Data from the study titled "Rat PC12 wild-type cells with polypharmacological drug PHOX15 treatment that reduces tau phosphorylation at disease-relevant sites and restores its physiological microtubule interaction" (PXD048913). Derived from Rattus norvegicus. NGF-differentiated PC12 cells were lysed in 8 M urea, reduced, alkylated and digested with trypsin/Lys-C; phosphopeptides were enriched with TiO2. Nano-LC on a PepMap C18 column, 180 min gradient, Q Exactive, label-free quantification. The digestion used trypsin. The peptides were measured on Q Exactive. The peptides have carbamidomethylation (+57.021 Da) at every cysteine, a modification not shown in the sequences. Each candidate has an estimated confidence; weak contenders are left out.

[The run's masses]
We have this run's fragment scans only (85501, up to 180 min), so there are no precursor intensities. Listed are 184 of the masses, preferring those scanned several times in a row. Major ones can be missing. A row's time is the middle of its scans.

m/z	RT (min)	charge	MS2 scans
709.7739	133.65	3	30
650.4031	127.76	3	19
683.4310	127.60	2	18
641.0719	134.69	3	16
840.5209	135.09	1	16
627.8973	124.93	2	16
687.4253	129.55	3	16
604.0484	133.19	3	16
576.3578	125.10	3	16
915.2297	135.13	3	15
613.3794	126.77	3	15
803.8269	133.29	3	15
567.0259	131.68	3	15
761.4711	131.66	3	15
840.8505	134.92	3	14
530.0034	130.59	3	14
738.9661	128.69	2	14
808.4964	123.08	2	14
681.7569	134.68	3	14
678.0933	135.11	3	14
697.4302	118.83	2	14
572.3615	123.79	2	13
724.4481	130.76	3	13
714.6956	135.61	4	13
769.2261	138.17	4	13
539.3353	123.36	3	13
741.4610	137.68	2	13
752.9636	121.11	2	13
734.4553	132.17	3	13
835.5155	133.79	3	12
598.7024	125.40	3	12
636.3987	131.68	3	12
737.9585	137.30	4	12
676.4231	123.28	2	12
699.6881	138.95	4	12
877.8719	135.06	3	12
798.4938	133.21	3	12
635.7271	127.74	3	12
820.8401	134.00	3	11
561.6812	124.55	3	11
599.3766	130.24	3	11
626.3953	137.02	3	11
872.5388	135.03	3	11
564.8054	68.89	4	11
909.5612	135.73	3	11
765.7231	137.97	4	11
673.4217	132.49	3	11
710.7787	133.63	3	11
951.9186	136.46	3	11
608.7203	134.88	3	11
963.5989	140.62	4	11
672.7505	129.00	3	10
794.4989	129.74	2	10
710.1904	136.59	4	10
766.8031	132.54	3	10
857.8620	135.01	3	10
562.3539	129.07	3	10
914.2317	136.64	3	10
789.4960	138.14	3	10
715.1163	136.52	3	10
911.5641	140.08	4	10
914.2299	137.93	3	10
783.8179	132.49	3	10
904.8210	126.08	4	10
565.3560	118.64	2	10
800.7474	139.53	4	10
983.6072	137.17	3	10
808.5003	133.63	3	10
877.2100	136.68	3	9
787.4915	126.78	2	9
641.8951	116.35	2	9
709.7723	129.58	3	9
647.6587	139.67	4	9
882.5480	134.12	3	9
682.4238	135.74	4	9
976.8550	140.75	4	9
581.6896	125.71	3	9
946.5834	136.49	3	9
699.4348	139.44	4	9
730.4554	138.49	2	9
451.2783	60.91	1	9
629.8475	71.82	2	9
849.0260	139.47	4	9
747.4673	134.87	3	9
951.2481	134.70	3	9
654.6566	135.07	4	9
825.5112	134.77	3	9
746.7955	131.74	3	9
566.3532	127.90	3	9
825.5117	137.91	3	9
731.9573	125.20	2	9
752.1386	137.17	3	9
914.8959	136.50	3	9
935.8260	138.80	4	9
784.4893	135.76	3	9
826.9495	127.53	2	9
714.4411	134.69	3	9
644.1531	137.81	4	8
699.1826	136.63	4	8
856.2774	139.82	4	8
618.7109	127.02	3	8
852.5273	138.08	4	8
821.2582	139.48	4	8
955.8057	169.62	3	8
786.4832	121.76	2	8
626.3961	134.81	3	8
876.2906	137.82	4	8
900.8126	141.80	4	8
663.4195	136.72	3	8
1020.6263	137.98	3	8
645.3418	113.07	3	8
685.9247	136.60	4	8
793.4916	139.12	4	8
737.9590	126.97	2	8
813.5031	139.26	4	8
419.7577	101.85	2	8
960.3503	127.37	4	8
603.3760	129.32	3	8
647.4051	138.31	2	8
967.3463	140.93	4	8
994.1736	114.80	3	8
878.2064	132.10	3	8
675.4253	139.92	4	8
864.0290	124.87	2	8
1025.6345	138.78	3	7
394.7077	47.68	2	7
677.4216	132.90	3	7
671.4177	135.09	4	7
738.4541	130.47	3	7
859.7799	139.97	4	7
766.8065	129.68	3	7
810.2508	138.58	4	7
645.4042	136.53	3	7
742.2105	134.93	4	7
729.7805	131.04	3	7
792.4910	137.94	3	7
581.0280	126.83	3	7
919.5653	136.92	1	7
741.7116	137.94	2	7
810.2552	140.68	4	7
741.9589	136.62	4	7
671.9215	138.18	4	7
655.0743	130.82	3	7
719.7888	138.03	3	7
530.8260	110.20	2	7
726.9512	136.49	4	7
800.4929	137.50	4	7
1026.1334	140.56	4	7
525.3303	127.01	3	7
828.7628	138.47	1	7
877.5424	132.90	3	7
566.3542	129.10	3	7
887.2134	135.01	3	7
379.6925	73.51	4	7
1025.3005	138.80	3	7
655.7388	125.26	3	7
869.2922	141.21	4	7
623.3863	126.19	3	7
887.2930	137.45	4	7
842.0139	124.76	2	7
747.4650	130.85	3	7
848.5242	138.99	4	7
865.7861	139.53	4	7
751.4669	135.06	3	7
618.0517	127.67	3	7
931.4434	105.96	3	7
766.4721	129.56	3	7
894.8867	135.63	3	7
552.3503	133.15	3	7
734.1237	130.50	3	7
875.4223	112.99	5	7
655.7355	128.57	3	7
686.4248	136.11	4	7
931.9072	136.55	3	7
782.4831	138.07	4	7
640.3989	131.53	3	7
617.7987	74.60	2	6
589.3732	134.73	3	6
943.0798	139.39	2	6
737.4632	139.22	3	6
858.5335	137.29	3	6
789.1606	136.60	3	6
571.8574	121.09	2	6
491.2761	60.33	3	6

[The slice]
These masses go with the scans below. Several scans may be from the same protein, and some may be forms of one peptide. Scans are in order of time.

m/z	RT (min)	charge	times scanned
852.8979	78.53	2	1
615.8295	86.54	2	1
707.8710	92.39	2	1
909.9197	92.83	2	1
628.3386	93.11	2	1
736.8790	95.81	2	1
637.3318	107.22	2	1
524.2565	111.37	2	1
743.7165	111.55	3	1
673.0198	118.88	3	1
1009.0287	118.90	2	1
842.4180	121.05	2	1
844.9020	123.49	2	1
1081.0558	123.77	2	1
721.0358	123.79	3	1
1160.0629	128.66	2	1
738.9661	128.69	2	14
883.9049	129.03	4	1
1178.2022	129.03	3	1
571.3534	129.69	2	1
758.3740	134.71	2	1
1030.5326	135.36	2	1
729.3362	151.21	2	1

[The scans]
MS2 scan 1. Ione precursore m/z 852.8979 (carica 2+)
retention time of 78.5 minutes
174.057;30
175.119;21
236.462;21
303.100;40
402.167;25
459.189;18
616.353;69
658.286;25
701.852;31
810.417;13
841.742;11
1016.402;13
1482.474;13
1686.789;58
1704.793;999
Leading candidate: [+42.0106]-MEVGQAASGTDGVRER (highly likely, 90%)
Peak identities: {"y1": 175.119, "y5": 616.353, "y14^2+": 701.852, "b1": 174.057, "b2": 303.100, "b3": 402.167, "b4": 459.189, "b6": 658.286, "precursor": 1704.793}

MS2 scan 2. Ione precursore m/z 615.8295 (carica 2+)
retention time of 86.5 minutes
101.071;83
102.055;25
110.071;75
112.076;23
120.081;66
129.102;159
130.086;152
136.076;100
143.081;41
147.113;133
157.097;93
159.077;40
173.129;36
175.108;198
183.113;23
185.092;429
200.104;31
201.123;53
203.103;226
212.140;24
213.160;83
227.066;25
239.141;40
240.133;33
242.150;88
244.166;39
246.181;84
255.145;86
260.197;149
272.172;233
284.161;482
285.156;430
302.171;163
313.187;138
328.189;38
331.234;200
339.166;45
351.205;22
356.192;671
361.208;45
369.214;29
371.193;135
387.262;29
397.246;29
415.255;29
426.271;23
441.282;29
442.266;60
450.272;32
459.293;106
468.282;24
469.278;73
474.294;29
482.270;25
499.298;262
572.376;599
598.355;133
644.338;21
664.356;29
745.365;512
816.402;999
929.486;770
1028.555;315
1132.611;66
Leading candidate: TTVLAMDQVPR (almost certain, 99%)
Peak identities: {"y2": 272.172, "y4": 499.298, "y6": 745.365, "y7": 816.402, "y8": 929.486, "y9": 1028.555, "b2": 203.103, "b3": 302.171, "b4": 415.255, "y2-17": 255.145, "y4-17": 482.270, "b2-18": 185.092, "b3-18": 284.161, "b4-18": 397.246, "b5-18": 468.282, "a2": 175.108, "a4": 387.262, "internal TV-28": 173.129, "internal TV-18": 183.113, "internal TV": 201.123, "internal VL": 213.160, "Q immonium": 101.071}

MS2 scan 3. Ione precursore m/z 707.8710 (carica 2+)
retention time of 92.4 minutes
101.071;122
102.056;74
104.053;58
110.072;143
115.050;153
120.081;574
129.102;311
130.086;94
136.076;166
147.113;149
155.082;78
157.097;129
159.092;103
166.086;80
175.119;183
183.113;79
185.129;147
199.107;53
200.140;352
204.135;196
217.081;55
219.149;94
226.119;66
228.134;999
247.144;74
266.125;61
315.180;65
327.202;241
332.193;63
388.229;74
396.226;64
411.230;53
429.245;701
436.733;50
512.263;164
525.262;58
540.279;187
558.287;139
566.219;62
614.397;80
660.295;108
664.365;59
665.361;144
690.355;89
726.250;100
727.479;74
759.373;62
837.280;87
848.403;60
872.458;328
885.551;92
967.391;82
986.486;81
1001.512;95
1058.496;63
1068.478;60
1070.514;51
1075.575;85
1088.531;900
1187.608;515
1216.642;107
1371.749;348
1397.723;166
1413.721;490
Leading candidate: [+43.0058]-ALVSEWKEPQGK (highly likely, 85%)
Peak identities: {"y1": 147.113, "y2": 204.135, "y3": 332.193, "y4": 429.245, "y5": 558.287, "y7": 872.458, "y7^2+": 436.733, "y8": 1001.512, "y9": 1088.531, "y10": 1187.608, "b1": 115.050, "b2": 228.134, "b3": 327.202, "b8": 986.486, "y1-18": 129.102, "y1-17": 130.086, "y5-18": 540.279, "y9-18": 1070.514, "b4-18": 396.226, "b5-18": 525.262, "a2": 200.140, "internal SE": 217.081, "internal PQ": 226.119, "internal WK": 315.180, "Q immonium": 101.071, "E immonium": 102.056, "W immonium": 159.092}

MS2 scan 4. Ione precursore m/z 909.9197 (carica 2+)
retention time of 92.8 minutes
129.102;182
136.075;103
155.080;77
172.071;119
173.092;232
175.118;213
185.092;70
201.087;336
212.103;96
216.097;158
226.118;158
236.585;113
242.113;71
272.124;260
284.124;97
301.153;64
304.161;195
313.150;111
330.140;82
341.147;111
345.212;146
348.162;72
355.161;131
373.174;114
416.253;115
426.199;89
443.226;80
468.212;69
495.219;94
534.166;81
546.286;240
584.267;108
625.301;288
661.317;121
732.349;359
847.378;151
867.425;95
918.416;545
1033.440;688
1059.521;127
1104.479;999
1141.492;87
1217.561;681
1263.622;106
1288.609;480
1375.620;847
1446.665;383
Leading candidate: AEATASALADADADLEER (almost certain, 99%)
Peak identities: {"y1": 175.118, "y2": 304.161, "y4": 546.286, "y5": 661.317, "y6": 732.349, "y7": 847.378, "y8": 918.416, "y9": 1033.440, "y10": 1104.479, "y11": 1217.561, "y12": 1288.609, "y13": 1375.620, "y14": 1446.665, "b2": 201.087, "b3": 272.124, "b4": 373.174, "b4-18": 355.161, "b5-18": 426.199, "b7-18": 584.267, "a2": 173.092}

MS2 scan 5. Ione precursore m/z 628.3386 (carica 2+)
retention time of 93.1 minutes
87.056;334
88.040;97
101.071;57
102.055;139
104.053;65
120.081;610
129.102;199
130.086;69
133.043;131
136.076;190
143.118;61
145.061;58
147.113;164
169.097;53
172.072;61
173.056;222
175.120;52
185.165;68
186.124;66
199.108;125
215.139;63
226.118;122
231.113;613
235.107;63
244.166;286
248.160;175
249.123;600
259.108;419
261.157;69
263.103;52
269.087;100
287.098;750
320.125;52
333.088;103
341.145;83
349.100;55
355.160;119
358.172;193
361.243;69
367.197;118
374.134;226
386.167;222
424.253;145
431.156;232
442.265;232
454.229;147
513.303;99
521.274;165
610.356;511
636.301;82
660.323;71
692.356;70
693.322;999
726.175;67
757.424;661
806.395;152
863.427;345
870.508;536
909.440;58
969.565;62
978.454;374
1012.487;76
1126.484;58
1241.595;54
Leading candidate: DGNVIFPAPTPK (almost certain, 99%)
Peak identities: {"y1": 147.113, "y2": 244.166, "y4": 442.265, "y5": 513.303, "y6": 610.356, "y7": 757.424, "y8": 870.508, "b2": 173.056, "b3": 287.098, "b4": 386.167, "y1-18": 129.102, "y1-17": 130.086, "y4-18": 424.253, "b3-18": 269.087, "a1": 88.040, "a2": 145.061, "a4": 358.172, "internal PA": 169.097, "internal GN": 172.072, "internal PT": 199.108, "internal PAPT": 367.197, "N immonium": 87.056, "F immonium": 120.081}

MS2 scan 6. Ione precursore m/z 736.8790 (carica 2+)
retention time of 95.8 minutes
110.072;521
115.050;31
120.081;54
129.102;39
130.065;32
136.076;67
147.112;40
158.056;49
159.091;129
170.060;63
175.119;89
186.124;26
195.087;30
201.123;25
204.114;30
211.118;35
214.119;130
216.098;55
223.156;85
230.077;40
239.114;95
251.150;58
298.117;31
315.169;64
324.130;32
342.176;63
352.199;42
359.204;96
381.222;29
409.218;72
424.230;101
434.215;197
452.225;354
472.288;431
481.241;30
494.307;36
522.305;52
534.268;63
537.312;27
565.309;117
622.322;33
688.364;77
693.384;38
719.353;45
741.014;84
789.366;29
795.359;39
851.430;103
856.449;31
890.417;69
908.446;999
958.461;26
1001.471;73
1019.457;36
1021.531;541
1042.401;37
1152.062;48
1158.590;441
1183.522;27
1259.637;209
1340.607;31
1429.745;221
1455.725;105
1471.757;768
Leading candidate: [+43.0058]-GITHIGYTDLPSR (highly likely, 85%)
Peak identities: {"y1": 175.119, "y3": 359.204, "y4": 472.288, "y6": 688.364, "y7": 851.430, "y8": 908.446, "y9": 1021.531, "y10": 1158.590, "y11": 1259.637, "b2": 214.119, "b3": 315.169, "b4": 452.225, "b5": 565.309, "b9": 1001.471, "y3-17": 342.176, "b4-18": 434.215, "a2": 186.124, "a4": 424.230, "a5": 537.312, "internal TH-28": 211.118, "internal HI-28": 223.156, "internal TH": 239.114, "internal HI": 251.150, "internal ITH": 352.199, "internal THIG": 409.218, "H immonium": 110.072, "Y immonium": 136.076}

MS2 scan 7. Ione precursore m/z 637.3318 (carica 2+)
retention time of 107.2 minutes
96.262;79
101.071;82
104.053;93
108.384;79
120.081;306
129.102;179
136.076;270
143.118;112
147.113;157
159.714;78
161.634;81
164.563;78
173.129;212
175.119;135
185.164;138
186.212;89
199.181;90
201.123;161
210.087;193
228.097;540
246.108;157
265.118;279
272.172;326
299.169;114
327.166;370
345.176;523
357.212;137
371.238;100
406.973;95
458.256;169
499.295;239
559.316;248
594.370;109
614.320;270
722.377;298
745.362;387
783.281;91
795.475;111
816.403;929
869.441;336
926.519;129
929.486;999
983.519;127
Compared with scan 2, this peptide measures about 43.00 Da heavier. Recurring here: scan 2's y2, y4, y6, y7 and y8. Shifted by that mass: scan 2's b2 to 246.108, b3 to 345.176, b4 to 458.256.
Leading candidate: [+43.0058]-TTVLAMDQVPR (highly likely, 90%)
Peak identities: {"y1": 175.119, "y2": 272.172, "y3": 371.238, "y4": 499.295, "y5": 614.320, "y6": 745.362, "y7": 816.403, "y8": 929.486, "b2": 246.108, "b3": 345.176, "b4": 458.256, "b2-18": 228.097, "b3-18": 327.166, "internal TV-28": 173.129, "internal TV": 201.123, "Q immonium": 101.071, "M immonium": 104.053}

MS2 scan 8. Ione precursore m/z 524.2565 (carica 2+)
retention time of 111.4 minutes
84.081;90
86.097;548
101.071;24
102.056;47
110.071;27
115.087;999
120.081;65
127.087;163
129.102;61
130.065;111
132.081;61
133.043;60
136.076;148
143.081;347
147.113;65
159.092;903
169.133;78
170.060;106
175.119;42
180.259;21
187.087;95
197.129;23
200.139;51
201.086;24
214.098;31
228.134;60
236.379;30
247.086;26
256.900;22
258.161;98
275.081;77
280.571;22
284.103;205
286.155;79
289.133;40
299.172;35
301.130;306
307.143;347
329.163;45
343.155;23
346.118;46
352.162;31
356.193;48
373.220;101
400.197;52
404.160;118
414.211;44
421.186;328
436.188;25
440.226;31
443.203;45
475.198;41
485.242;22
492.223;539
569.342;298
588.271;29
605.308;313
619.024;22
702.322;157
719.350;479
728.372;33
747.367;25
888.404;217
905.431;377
Leading candidate: [+43.0058]-VWNLANCK (highly likely, 85%)
Peak identities: {"y1": 147.113, "y2": 307.143, "y3": 421.186, "y4": 492.223, "y5": 605.308, "y6": 719.350, "y7": 905.431, "b1": 143.081, "b2": 329.163, "b3": 443.203, "y1-18": 129.102, "y2-18": 289.133, "y3-17": 404.160, "y4-17": 475.198, "y6-17": 702.322, "y7-17": 888.404, "a1": 115.087, "internal NL-28": 200.139, "internal NL": 228.134, "internal NC-28": 247.086, "internal NC": 275.081, "internal NLA": 299.172, "internal WN": 301.130, "internal ANC": 346.118, "internal WNL": 414.211, "K-17 immonium": 84.081, "L/I immonium": 86.097, "C(cam) immonium": 133.043, "W immonium": 159.092}

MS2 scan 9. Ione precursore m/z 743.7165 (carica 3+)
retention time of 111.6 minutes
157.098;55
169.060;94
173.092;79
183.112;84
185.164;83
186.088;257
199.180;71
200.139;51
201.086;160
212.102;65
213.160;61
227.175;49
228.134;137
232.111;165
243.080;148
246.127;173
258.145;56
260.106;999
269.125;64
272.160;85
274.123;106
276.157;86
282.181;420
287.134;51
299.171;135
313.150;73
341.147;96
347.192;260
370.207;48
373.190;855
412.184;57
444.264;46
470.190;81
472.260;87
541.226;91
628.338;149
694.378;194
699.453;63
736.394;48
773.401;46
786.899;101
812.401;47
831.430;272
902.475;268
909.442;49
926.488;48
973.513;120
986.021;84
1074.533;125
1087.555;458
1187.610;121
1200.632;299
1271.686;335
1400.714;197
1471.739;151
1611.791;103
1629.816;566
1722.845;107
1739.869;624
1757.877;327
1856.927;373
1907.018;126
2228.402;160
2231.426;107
Leading candidate: VCLVQGTAEALNAAHSFIAEK (almost certain, 99%)
Peak identities: {"y2": 276.157, "y3": 347.192, "y6": 694.378, "y7": 831.430, "y8": 902.475, "y9": 973.513, "y10": 1087.555, "y11": 1200.632, "y12": 1271.686, "y13": 1400.714, "y14": 1471.739, "y14^2+": 736.394, "y15^2+": 786.899, "y16": 1629.816, "y17": 1757.877, "y18": 1856.927, "b2": 260.106, "b3": 373.190, "b4": 472.260, "y2-18": 258.145, "y16-18": 1611.791, "y17-18": 1739.869, "b8-17": 812.401, "a2": 232.111, "a4": 444.264, "internal TA": 173.092, "internal LV-28": 185.164, "internal QG": 186.088, "internal VQ-28": 200.139, "internal AE": 201.086, "internal LV": 213.160, "internal VQ": 228.134, "internal CL-28": 246.127, "internal QGT-18": 269.125, "internal CL": 274.123, "internal QGT": 287.134, "internal ALN": 299.171, "internal ALNA": 370.207}

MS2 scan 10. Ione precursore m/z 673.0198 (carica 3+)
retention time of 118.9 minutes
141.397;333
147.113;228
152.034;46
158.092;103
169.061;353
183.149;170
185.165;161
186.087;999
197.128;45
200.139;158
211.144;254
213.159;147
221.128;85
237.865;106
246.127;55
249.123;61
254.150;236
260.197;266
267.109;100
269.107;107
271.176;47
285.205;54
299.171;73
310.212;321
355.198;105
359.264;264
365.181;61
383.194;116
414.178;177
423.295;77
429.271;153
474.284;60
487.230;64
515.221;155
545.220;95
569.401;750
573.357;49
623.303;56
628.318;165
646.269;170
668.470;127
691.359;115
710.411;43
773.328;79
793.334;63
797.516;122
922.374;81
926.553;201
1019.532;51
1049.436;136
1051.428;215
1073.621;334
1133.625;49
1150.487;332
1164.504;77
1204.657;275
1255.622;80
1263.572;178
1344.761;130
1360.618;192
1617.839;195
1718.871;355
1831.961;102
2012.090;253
Leading candidate: ANITFEHMFEEVPIVIK (almost certain, 99%)
Peak identities: {"y1": 147.113, "y2": 260.197, "y3": 359.264, "y5": 569.401, "y5^2+": 285.205, "y6": 668.470, "y7": 797.516, "y8": 926.553, "y9": 1073.621, "y10": 1204.657, "y13": 1617.839, "y14": 1718.871, "y15": 1831.961, "b2": 186.087, "b3": 299.171, "b2-17": 169.061, "b4-17": 383.194, "a2": 158.092, "a3": 271.176, "internal PI-28": 183.149, "internal IV-28": 185.165, "internal VP": 197.128, "internal PI": 211.144, "internal IV": 213.159, "internal TF-28": 221.128, "internal TF": 249.123, "internal EH": 267.109, "internal HM": 269.107, "internal VPI": 310.212, "internal FEH": 414.178, "internal PIVI": 423.295, "internal TFEH": 515.221, "internal FEHM": 545.220}

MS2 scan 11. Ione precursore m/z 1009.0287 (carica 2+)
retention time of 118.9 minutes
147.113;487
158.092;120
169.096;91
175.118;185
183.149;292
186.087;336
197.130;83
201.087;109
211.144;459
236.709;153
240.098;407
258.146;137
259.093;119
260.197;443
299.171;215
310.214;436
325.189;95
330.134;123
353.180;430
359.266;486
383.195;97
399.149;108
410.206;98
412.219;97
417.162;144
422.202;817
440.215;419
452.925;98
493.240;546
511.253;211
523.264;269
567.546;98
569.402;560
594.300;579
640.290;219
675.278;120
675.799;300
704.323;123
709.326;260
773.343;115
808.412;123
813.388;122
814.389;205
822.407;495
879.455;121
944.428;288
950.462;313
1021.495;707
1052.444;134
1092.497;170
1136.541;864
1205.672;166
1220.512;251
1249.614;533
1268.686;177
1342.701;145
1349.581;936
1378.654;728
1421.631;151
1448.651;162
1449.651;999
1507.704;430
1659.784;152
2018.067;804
Same neutral mass as scan 10, at another charge and at about the same time. Shared peaks include that scan's b2, b3, y1, y2, y3 and y5.
Leading candidate: ANITFEHMFEEVPIVIK (almost certain, 99%)
Peak identities: {"y1": 147.113, "y2": 260.197, "y3": 359.266, "y5": 569.402, "b2": 186.087, "b3": 299.171, "b7": 813.388, "b8": 944.428, "b11": 1349.581, "b12": 1448.651, "b4-17": 383.195, "a2": 158.092, "internal VPI": 310.214}

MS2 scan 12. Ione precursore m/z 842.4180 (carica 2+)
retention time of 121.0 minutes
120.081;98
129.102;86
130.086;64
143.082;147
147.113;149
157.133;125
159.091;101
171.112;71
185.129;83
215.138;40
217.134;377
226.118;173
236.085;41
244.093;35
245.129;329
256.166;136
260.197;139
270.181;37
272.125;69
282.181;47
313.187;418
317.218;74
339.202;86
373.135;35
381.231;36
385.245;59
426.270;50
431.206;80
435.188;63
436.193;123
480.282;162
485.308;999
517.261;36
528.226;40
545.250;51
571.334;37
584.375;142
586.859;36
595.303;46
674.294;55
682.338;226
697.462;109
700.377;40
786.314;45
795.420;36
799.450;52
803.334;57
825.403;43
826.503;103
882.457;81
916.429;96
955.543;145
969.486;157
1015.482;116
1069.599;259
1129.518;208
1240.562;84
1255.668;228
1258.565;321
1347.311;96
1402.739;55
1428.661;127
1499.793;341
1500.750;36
Leading candidate: [+43.0058]-VIGIECSSISDYAVK (highly likely, 85%)
Peak identities: {"y1": 147.113, "y3": 317.218, "y4": 480.282, "y5": 595.303, "y6": 682.338, "y7": 795.420, "y8": 882.457, "y9": 969.486, "y10": 1129.518, "y11": 1258.565, "y13": 1428.661, "b1": 143.082, "b2": 256.166, "b3": 313.187, "b4": 426.270, "y1-18": 129.102, "y1-17": 130.086, "y11-18": 1240.562}

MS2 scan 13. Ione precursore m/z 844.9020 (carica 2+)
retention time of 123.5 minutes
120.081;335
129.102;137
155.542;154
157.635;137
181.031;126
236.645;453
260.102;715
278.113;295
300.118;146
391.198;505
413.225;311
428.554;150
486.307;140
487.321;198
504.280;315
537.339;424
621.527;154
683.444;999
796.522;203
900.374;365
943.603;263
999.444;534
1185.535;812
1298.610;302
Leading candidate: [+43.0058]-SFLIWVNEEDHTR (highly likely, 85%)
Peak identities: {"y3": 413.225, "y7": 900.374, "y8": 999.444, "y9": 1185.535, "y10": 1298.610, "b2": 278.113, "b3": 391.198, "b4": 504.280, "b2-18": 260.102, "F immonium": 120.081}

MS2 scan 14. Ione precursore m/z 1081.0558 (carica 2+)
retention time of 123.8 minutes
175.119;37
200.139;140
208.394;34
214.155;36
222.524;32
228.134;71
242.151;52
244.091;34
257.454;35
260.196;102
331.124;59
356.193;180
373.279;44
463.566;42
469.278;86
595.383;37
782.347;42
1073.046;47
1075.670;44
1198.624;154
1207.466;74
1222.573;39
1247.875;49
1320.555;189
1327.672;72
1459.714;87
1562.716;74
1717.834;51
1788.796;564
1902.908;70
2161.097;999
Leading candidate: NLQLLMDRVDEMSQDIIK (highly likely, 90%)
Peak identities: {"y2": 260.196, "y3": 373.279, "b2": 228.134, "b3": 356.193, "b4": 469.278, "b10": 1198.624, "b11": 1327.672, "b15": 1788.796, "y13-17": 1562.716, "a2": 200.139, "precursor": 2161.097, "internal LQ-28": 214.155, "internal LQ": 242.151, "internal QD": 244.091, "internal SQD": 331.124}

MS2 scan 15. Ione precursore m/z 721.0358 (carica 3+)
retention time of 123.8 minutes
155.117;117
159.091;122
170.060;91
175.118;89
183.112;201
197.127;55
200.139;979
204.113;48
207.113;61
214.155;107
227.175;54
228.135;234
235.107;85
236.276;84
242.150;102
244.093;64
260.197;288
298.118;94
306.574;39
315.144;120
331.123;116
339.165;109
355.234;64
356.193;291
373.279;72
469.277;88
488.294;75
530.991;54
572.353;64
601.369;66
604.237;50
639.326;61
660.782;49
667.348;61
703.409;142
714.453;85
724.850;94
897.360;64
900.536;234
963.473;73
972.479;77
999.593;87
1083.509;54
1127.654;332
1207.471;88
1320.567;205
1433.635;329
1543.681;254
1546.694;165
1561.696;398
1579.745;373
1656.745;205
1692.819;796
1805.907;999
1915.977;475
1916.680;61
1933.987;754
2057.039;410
Same neutral mass as scan 14, at another charge and at about the same time. Recurring here: that scan's b2, b3, b4, y2 and y3.
Leading candidate: NLQLLMDRVDEMSQDIIK (almost certain, 99%)
Peak identities: {"y2": 260.197, "y3": 373.279, "y6": 703.409, "y8": 963.473, "y11^2+": 667.348, "y12^2+": 724.850, "y13": 1579.745, "y14": 1692.819, "y15": 1805.907, "y16": 1933.987, "b2": 228.135, "b3": 356.193, "b4": 469.277, "y16-18": 1915.977, "b3-17": 339.165, "b14-17": 1656.745, "a2": 200.139, "internal LQ-28": 214.155, "internal LL": 227.175, "internal LQ": 242.150, "internal QD": 244.093, "internal SQD": 331.123, "internal LQL": 355.234}

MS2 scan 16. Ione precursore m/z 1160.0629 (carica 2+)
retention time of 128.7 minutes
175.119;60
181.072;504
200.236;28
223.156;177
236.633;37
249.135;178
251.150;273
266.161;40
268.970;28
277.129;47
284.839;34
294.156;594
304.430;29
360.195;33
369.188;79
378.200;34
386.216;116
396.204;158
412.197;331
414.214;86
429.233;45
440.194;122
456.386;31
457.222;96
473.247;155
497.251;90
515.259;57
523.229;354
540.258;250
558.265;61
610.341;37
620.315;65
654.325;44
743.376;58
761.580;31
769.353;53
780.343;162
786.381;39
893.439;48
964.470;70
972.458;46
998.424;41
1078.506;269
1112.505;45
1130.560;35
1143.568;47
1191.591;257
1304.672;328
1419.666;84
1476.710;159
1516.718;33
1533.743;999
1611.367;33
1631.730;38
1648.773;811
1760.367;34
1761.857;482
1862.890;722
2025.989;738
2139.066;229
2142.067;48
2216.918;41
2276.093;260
Leading candidate: [+43.0058]-HLYTLDGGDIINALCFSPNR (highly likely, 90%)
Peak identities: {"y1": 175.119, "y3": 386.216, "y4": 473.247, "y5": 620.315, "y6": 780.343, "y7": 893.439, "y8": 964.470, "y9": 1078.506, "y10": 1191.591, "y11": 1304.672, "y13": 1476.710, "y14": 1533.743, "y15": 1648.773, "y16": 1761.857, "y17": 1862.890, "y18": 2025.989, "y19": 2139.066, "b1": 181.072, "b2": 294.156, "b3": 457.222, "b4": 558.265, "b6": 786.381, "y3-17": 369.188, "y14-17": 1516.718, "y15-17": 1631.730, "b4-18": 540.258, "a2": 266.161, "a3": 429.233, "internal LYT": 378.200}

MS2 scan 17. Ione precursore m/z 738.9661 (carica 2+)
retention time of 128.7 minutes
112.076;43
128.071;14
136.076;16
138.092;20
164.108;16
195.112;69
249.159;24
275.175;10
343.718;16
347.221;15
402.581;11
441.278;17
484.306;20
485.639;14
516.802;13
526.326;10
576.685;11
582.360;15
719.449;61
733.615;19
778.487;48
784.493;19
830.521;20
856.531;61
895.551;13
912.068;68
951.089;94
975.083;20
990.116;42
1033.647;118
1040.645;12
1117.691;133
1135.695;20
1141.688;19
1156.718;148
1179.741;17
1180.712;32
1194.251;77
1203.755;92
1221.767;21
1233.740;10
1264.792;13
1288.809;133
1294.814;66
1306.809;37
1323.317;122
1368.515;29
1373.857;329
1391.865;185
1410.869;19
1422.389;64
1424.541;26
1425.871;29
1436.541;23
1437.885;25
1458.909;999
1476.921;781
Leading candidate: unassigned

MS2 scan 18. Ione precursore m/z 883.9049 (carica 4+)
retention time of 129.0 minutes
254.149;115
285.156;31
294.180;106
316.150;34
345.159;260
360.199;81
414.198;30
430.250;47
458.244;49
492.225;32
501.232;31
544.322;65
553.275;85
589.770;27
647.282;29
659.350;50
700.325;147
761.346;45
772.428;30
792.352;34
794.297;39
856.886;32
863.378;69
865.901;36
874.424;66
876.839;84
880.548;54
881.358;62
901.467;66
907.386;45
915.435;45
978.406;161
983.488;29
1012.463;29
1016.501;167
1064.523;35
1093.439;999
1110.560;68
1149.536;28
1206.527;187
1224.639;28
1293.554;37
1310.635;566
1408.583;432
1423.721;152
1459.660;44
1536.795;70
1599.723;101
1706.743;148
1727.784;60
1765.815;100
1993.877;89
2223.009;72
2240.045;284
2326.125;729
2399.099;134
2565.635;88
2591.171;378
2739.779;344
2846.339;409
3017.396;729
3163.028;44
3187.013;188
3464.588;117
Leading candidate: DALRDEYDDLSDLNAVQMESVREWEMQFK (highly likely, 90%)
Peak identities: {"y2": 294.180, "y4": 553.275, "y12": 1599.723, "y13": 1727.784, "y18": 2240.045, "b6": 700.325, "b7": 863.378, "b8": 978.406, "b9": 1093.439, "b10": 1206.527, "b11": 1293.554, "b11^2+": 647.282, "b12": 1408.583, "b15": 1706.743, "y18-17": 2223.009, "internal NAV": 285.156, "internal DLS": 316.150, "internal DLNA": 414.198}
Probably mixed in: ACLIFFDEIDAIGGAR (2+, m/z 884.44): b3 345.159, y4 360.199, b4 458.244, y6 544.322, y8 772.428, y9 901.467, y10 1016.501, y12 1310.635, y13 1423.721, y14 1536.795

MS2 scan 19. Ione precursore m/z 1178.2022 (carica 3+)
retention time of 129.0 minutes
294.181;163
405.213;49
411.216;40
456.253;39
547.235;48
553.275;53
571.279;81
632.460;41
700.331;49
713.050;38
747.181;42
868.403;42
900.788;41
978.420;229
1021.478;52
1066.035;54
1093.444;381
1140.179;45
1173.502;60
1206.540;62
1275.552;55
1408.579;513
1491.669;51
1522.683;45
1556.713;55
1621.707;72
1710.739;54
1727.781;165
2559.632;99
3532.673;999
The same neutral mass as scan 18, at another charge and at about the same time. The peaks in common include that scan's b6, b8, b9, b10, b12, y2, y4 and y13.
Leading candidate: DALRDEYDDLSDLNAVQMESVREWEMQFK (highly likely, 90%)
Peak identities: {"y2": 294.181, "y4": 553.275, "y6": 868.403, "y13": 1727.781, "b4": 456.253, "b5": 571.279, "b6": 700.331, "b8": 978.420, "b9": 1093.444, "b9^2+": 547.235, "b10": 1206.540, "b12": 1408.579, "y3-17": 405.213, "y13-17": 1710.739, "b11-18": 1275.552}

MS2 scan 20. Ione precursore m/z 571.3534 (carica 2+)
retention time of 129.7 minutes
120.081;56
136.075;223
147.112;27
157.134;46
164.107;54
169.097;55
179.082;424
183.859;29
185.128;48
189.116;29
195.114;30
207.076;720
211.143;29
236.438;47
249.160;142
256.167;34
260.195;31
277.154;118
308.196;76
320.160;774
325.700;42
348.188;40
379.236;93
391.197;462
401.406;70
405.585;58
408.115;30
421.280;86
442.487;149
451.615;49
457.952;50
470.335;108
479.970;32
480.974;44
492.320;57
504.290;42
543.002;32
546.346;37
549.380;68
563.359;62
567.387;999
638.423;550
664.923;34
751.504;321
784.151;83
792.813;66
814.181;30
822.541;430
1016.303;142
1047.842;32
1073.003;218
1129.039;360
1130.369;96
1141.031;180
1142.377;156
Leading candidate: [+43.0058]-YLAIAPPIIK (highly likely, 90%)
Peak identities: {"y1": 147.112, "y2": 260.195, "y4": 470.335, "y5": 567.387, "y6": 638.423, "y7": 751.504, "y8": 822.541, "b1": 207.076, "b2": 320.160, "b3": 391.197, "b4": 504.290, "a1": 179.082, "internal LA-28": 157.134, "internal AP": 169.097, "internal LA": 185.128, "internal PP": 195.114, "internal PI": 211.143, "internal AIA": 256.167, "internal PPI": 308.196, "internal IAPP": 379.236, "internal PPII": 421.280, "Y immonium": 136.075}

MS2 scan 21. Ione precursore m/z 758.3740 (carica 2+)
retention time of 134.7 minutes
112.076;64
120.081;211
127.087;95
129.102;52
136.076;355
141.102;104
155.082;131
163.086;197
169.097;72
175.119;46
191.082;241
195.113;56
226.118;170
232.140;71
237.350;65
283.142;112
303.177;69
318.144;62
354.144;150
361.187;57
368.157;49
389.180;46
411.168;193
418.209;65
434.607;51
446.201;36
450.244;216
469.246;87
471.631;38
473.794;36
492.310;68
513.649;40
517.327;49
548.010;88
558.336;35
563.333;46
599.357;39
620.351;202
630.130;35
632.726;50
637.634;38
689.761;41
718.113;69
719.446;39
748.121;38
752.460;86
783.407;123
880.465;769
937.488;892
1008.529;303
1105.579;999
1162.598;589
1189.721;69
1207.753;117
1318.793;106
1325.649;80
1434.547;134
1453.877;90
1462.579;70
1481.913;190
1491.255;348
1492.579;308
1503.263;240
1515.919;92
Leading candidate: [+43.0058]-FYGPAGPYGIFAGR (highly likely, 85%)
Peak identities: {"y1": 175.119, "y2": 232.140, "y3": 303.177, "y4": 450.244, "y5": 563.333, "y6": 620.351, "y7": 783.407, "y8": 880.465, "y9": 937.488, "y9^2+": 469.246, "y10": 1008.529, "y11": 1105.579, "y12": 1162.598, "y13": 1325.649, "b1": 191.082, "b2": 354.144, "b3": 411.168, "a1": 163.086, "internal GP-28": 127.087, "internal PA-28": 141.102, "internal GP": 155.082, "internal PA": 169.097, "internal GPA": 226.118, "internal GPAG": 283.142, "internal YGP": 318.144, "internal YGPA": 389.180, "F immonium": 120.081, "Y immonium": 136.076}

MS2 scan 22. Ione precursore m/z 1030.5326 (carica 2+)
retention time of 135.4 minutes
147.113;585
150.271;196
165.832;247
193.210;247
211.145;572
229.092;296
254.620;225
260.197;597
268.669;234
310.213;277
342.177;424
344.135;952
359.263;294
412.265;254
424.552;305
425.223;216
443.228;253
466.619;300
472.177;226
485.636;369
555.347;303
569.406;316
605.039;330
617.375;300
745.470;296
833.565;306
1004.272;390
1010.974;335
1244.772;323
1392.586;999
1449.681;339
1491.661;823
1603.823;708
Against scan 11, this peptide measures about 43.01 Da heavier. Shared peaks include scan 11's y1, y2, y3 and y5. Moved by the same mass: scan 11's b2 to 229.092, b3 to 342.177, b11 to 1392.586, b12 to 1491.661.
Leading candidate: [+43.0058]-ANITFEHMFEEVPIVIK (highly likely, 85%)
Peak identities: {"y1": 147.113, "y2": 260.197, "y3": 359.263, "y5": 569.406, "b2": 229.092, "b3": 342.177, "b4": 443.228, "b11": 1392.586, "b12": 1491.661, "internal VPI": 310.213}

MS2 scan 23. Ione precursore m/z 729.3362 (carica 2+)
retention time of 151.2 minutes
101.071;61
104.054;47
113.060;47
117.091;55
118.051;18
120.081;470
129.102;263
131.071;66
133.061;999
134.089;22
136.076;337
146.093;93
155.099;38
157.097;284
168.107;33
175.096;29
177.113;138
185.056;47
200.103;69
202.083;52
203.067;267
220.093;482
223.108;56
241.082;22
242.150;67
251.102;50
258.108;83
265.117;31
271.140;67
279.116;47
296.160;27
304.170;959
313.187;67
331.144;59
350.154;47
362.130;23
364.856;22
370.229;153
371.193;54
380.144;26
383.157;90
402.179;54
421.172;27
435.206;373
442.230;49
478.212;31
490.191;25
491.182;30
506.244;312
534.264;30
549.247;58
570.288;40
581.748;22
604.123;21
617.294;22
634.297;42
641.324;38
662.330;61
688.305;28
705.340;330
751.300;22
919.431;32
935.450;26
Leading candidate: [+43.0058]-LFMAQALQEYSN (highly likely, 90%)
Peak identities: {"y1": 133.061, "y2": 220.093, "y3": 383.157, "b1": 157.097, "b3": 435.206, "b4": 506.244, "b5": 634.297, "b6": 705.340, "y2-18": 202.083, "y2-17": 203.067, "a1": 129.102, "internal AQ": 200.103, "internal YS-28": 223.108, "internal LQ": 242.150, "internal YS": 251.102, "internal QE": 258.108, "internal AQA": 271.140, "internal FM": 279.116, "internal QAL": 313.187, "internal MAQ": 331.144, "internal FMA": 350.154, "internal LQE": 371.193, "internal EYS": 380.144, "internal MAQA": 402.179, "internal QEY": 421.172, "internal ALQE": 442.230, "internal FMAQ": 478.212, "Q immonium": 101.071, "M immonium": 104.054, "F immonium": 120.081, "Y immonium": 136.076}

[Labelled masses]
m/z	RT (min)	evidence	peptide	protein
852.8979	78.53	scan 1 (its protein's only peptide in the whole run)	[+42.0106]-MEVGQAASGTDGVRER	Arln (rests on one peptide)
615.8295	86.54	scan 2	TTVLAMDQVPR	Nnt
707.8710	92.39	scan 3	[+43.0058]-ALVSEWKEPQGK	a variant or close relative of Ddb1
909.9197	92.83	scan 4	AEATASALADADADLEER	Chmp2a
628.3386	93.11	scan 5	DGNVIFPAPTPK	Nnt
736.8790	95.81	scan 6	[+43.0058]-GITHIGYTDLPSR	Nnt
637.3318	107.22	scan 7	[+43.0058]-TTVLAMDQVPR	Nnt
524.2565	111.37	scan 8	[+43.0058]-VWNLANCK	Rack1
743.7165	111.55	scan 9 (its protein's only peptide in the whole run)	VCLVQGTAEALNAAHSFIAEK	Nova2 (rests on one peptide)
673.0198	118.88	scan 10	ANITFEHMFEEVPIVIK	Eif3h
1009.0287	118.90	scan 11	ANITFEHMFEEVPIVIK	Eif3h
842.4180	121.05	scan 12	[+43.0058]-VIGIECSSISDYAVK	Prmt1
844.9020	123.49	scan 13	[+43.0058]-SFLIWVNEEDHTR	Ckmt1
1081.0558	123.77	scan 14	NLQLLMDRVDEMSQDIIK	Eif3h
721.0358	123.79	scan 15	NLQLLMDRVDEMSQDIIK	Eif3h
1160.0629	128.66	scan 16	[+43.0058]-HLYTLDGGDIINALCFSPNR	Rack1
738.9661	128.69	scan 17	unknown	-
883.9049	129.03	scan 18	DALRDEYDDLSDLNAVQMESVREWEMQFK	Pgrmc2
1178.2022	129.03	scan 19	DALRDEYDDLSDLNAVQMESVREWEMQFK	Pgrmc2
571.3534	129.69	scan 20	[+43.0058]-YLAIAPPIIK	Ddb1
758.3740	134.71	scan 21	[+43.0058]-FYGPAGPYGIFAGR	Pgrmc2
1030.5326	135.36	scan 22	[+43.0058]-ANITFEHMFEEVPIVIK	Eif3h
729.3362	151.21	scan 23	[+43.0058]-LFMAQALQEYSN	Eif3h

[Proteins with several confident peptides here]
- Scans 2, 5, 6 and 7: 3 peptides of proton-translocating NAD(P)(+) transhydrogenase (Nnt, A0A8I6A0P0). These scans cover residues 227-237, 422-434 and 486-497 of its 1141 residues.
- Scans 3 and 20: 2 peptides of DNA damage-binding protein 1 (Ddb1, Q9ESW0) or of its close relatives.
- Scans 8 and 16: 2 peptides of Small ribosomal subunit protein RACK1 (Rack1, P63245). These scans cover residues 176-183 and 226-245 of its 317 residues.
- Scans 10, 11, 14, 15, 22 and 23: 3 peptides of Eukaryotic translation initiation factor 3 subunit H (Eif3h, Q6P9U8). These scans cover residues 190-206, 242-259 and 341-352 of its 352 residues.
- Scans 18, 19 and 21: 2 peptides of Membrane-associated progesterone receptor component 2 (Pgrmc2, Q5XIU9). These scans cover residues 130-143 and 157-185 of its 217 residues.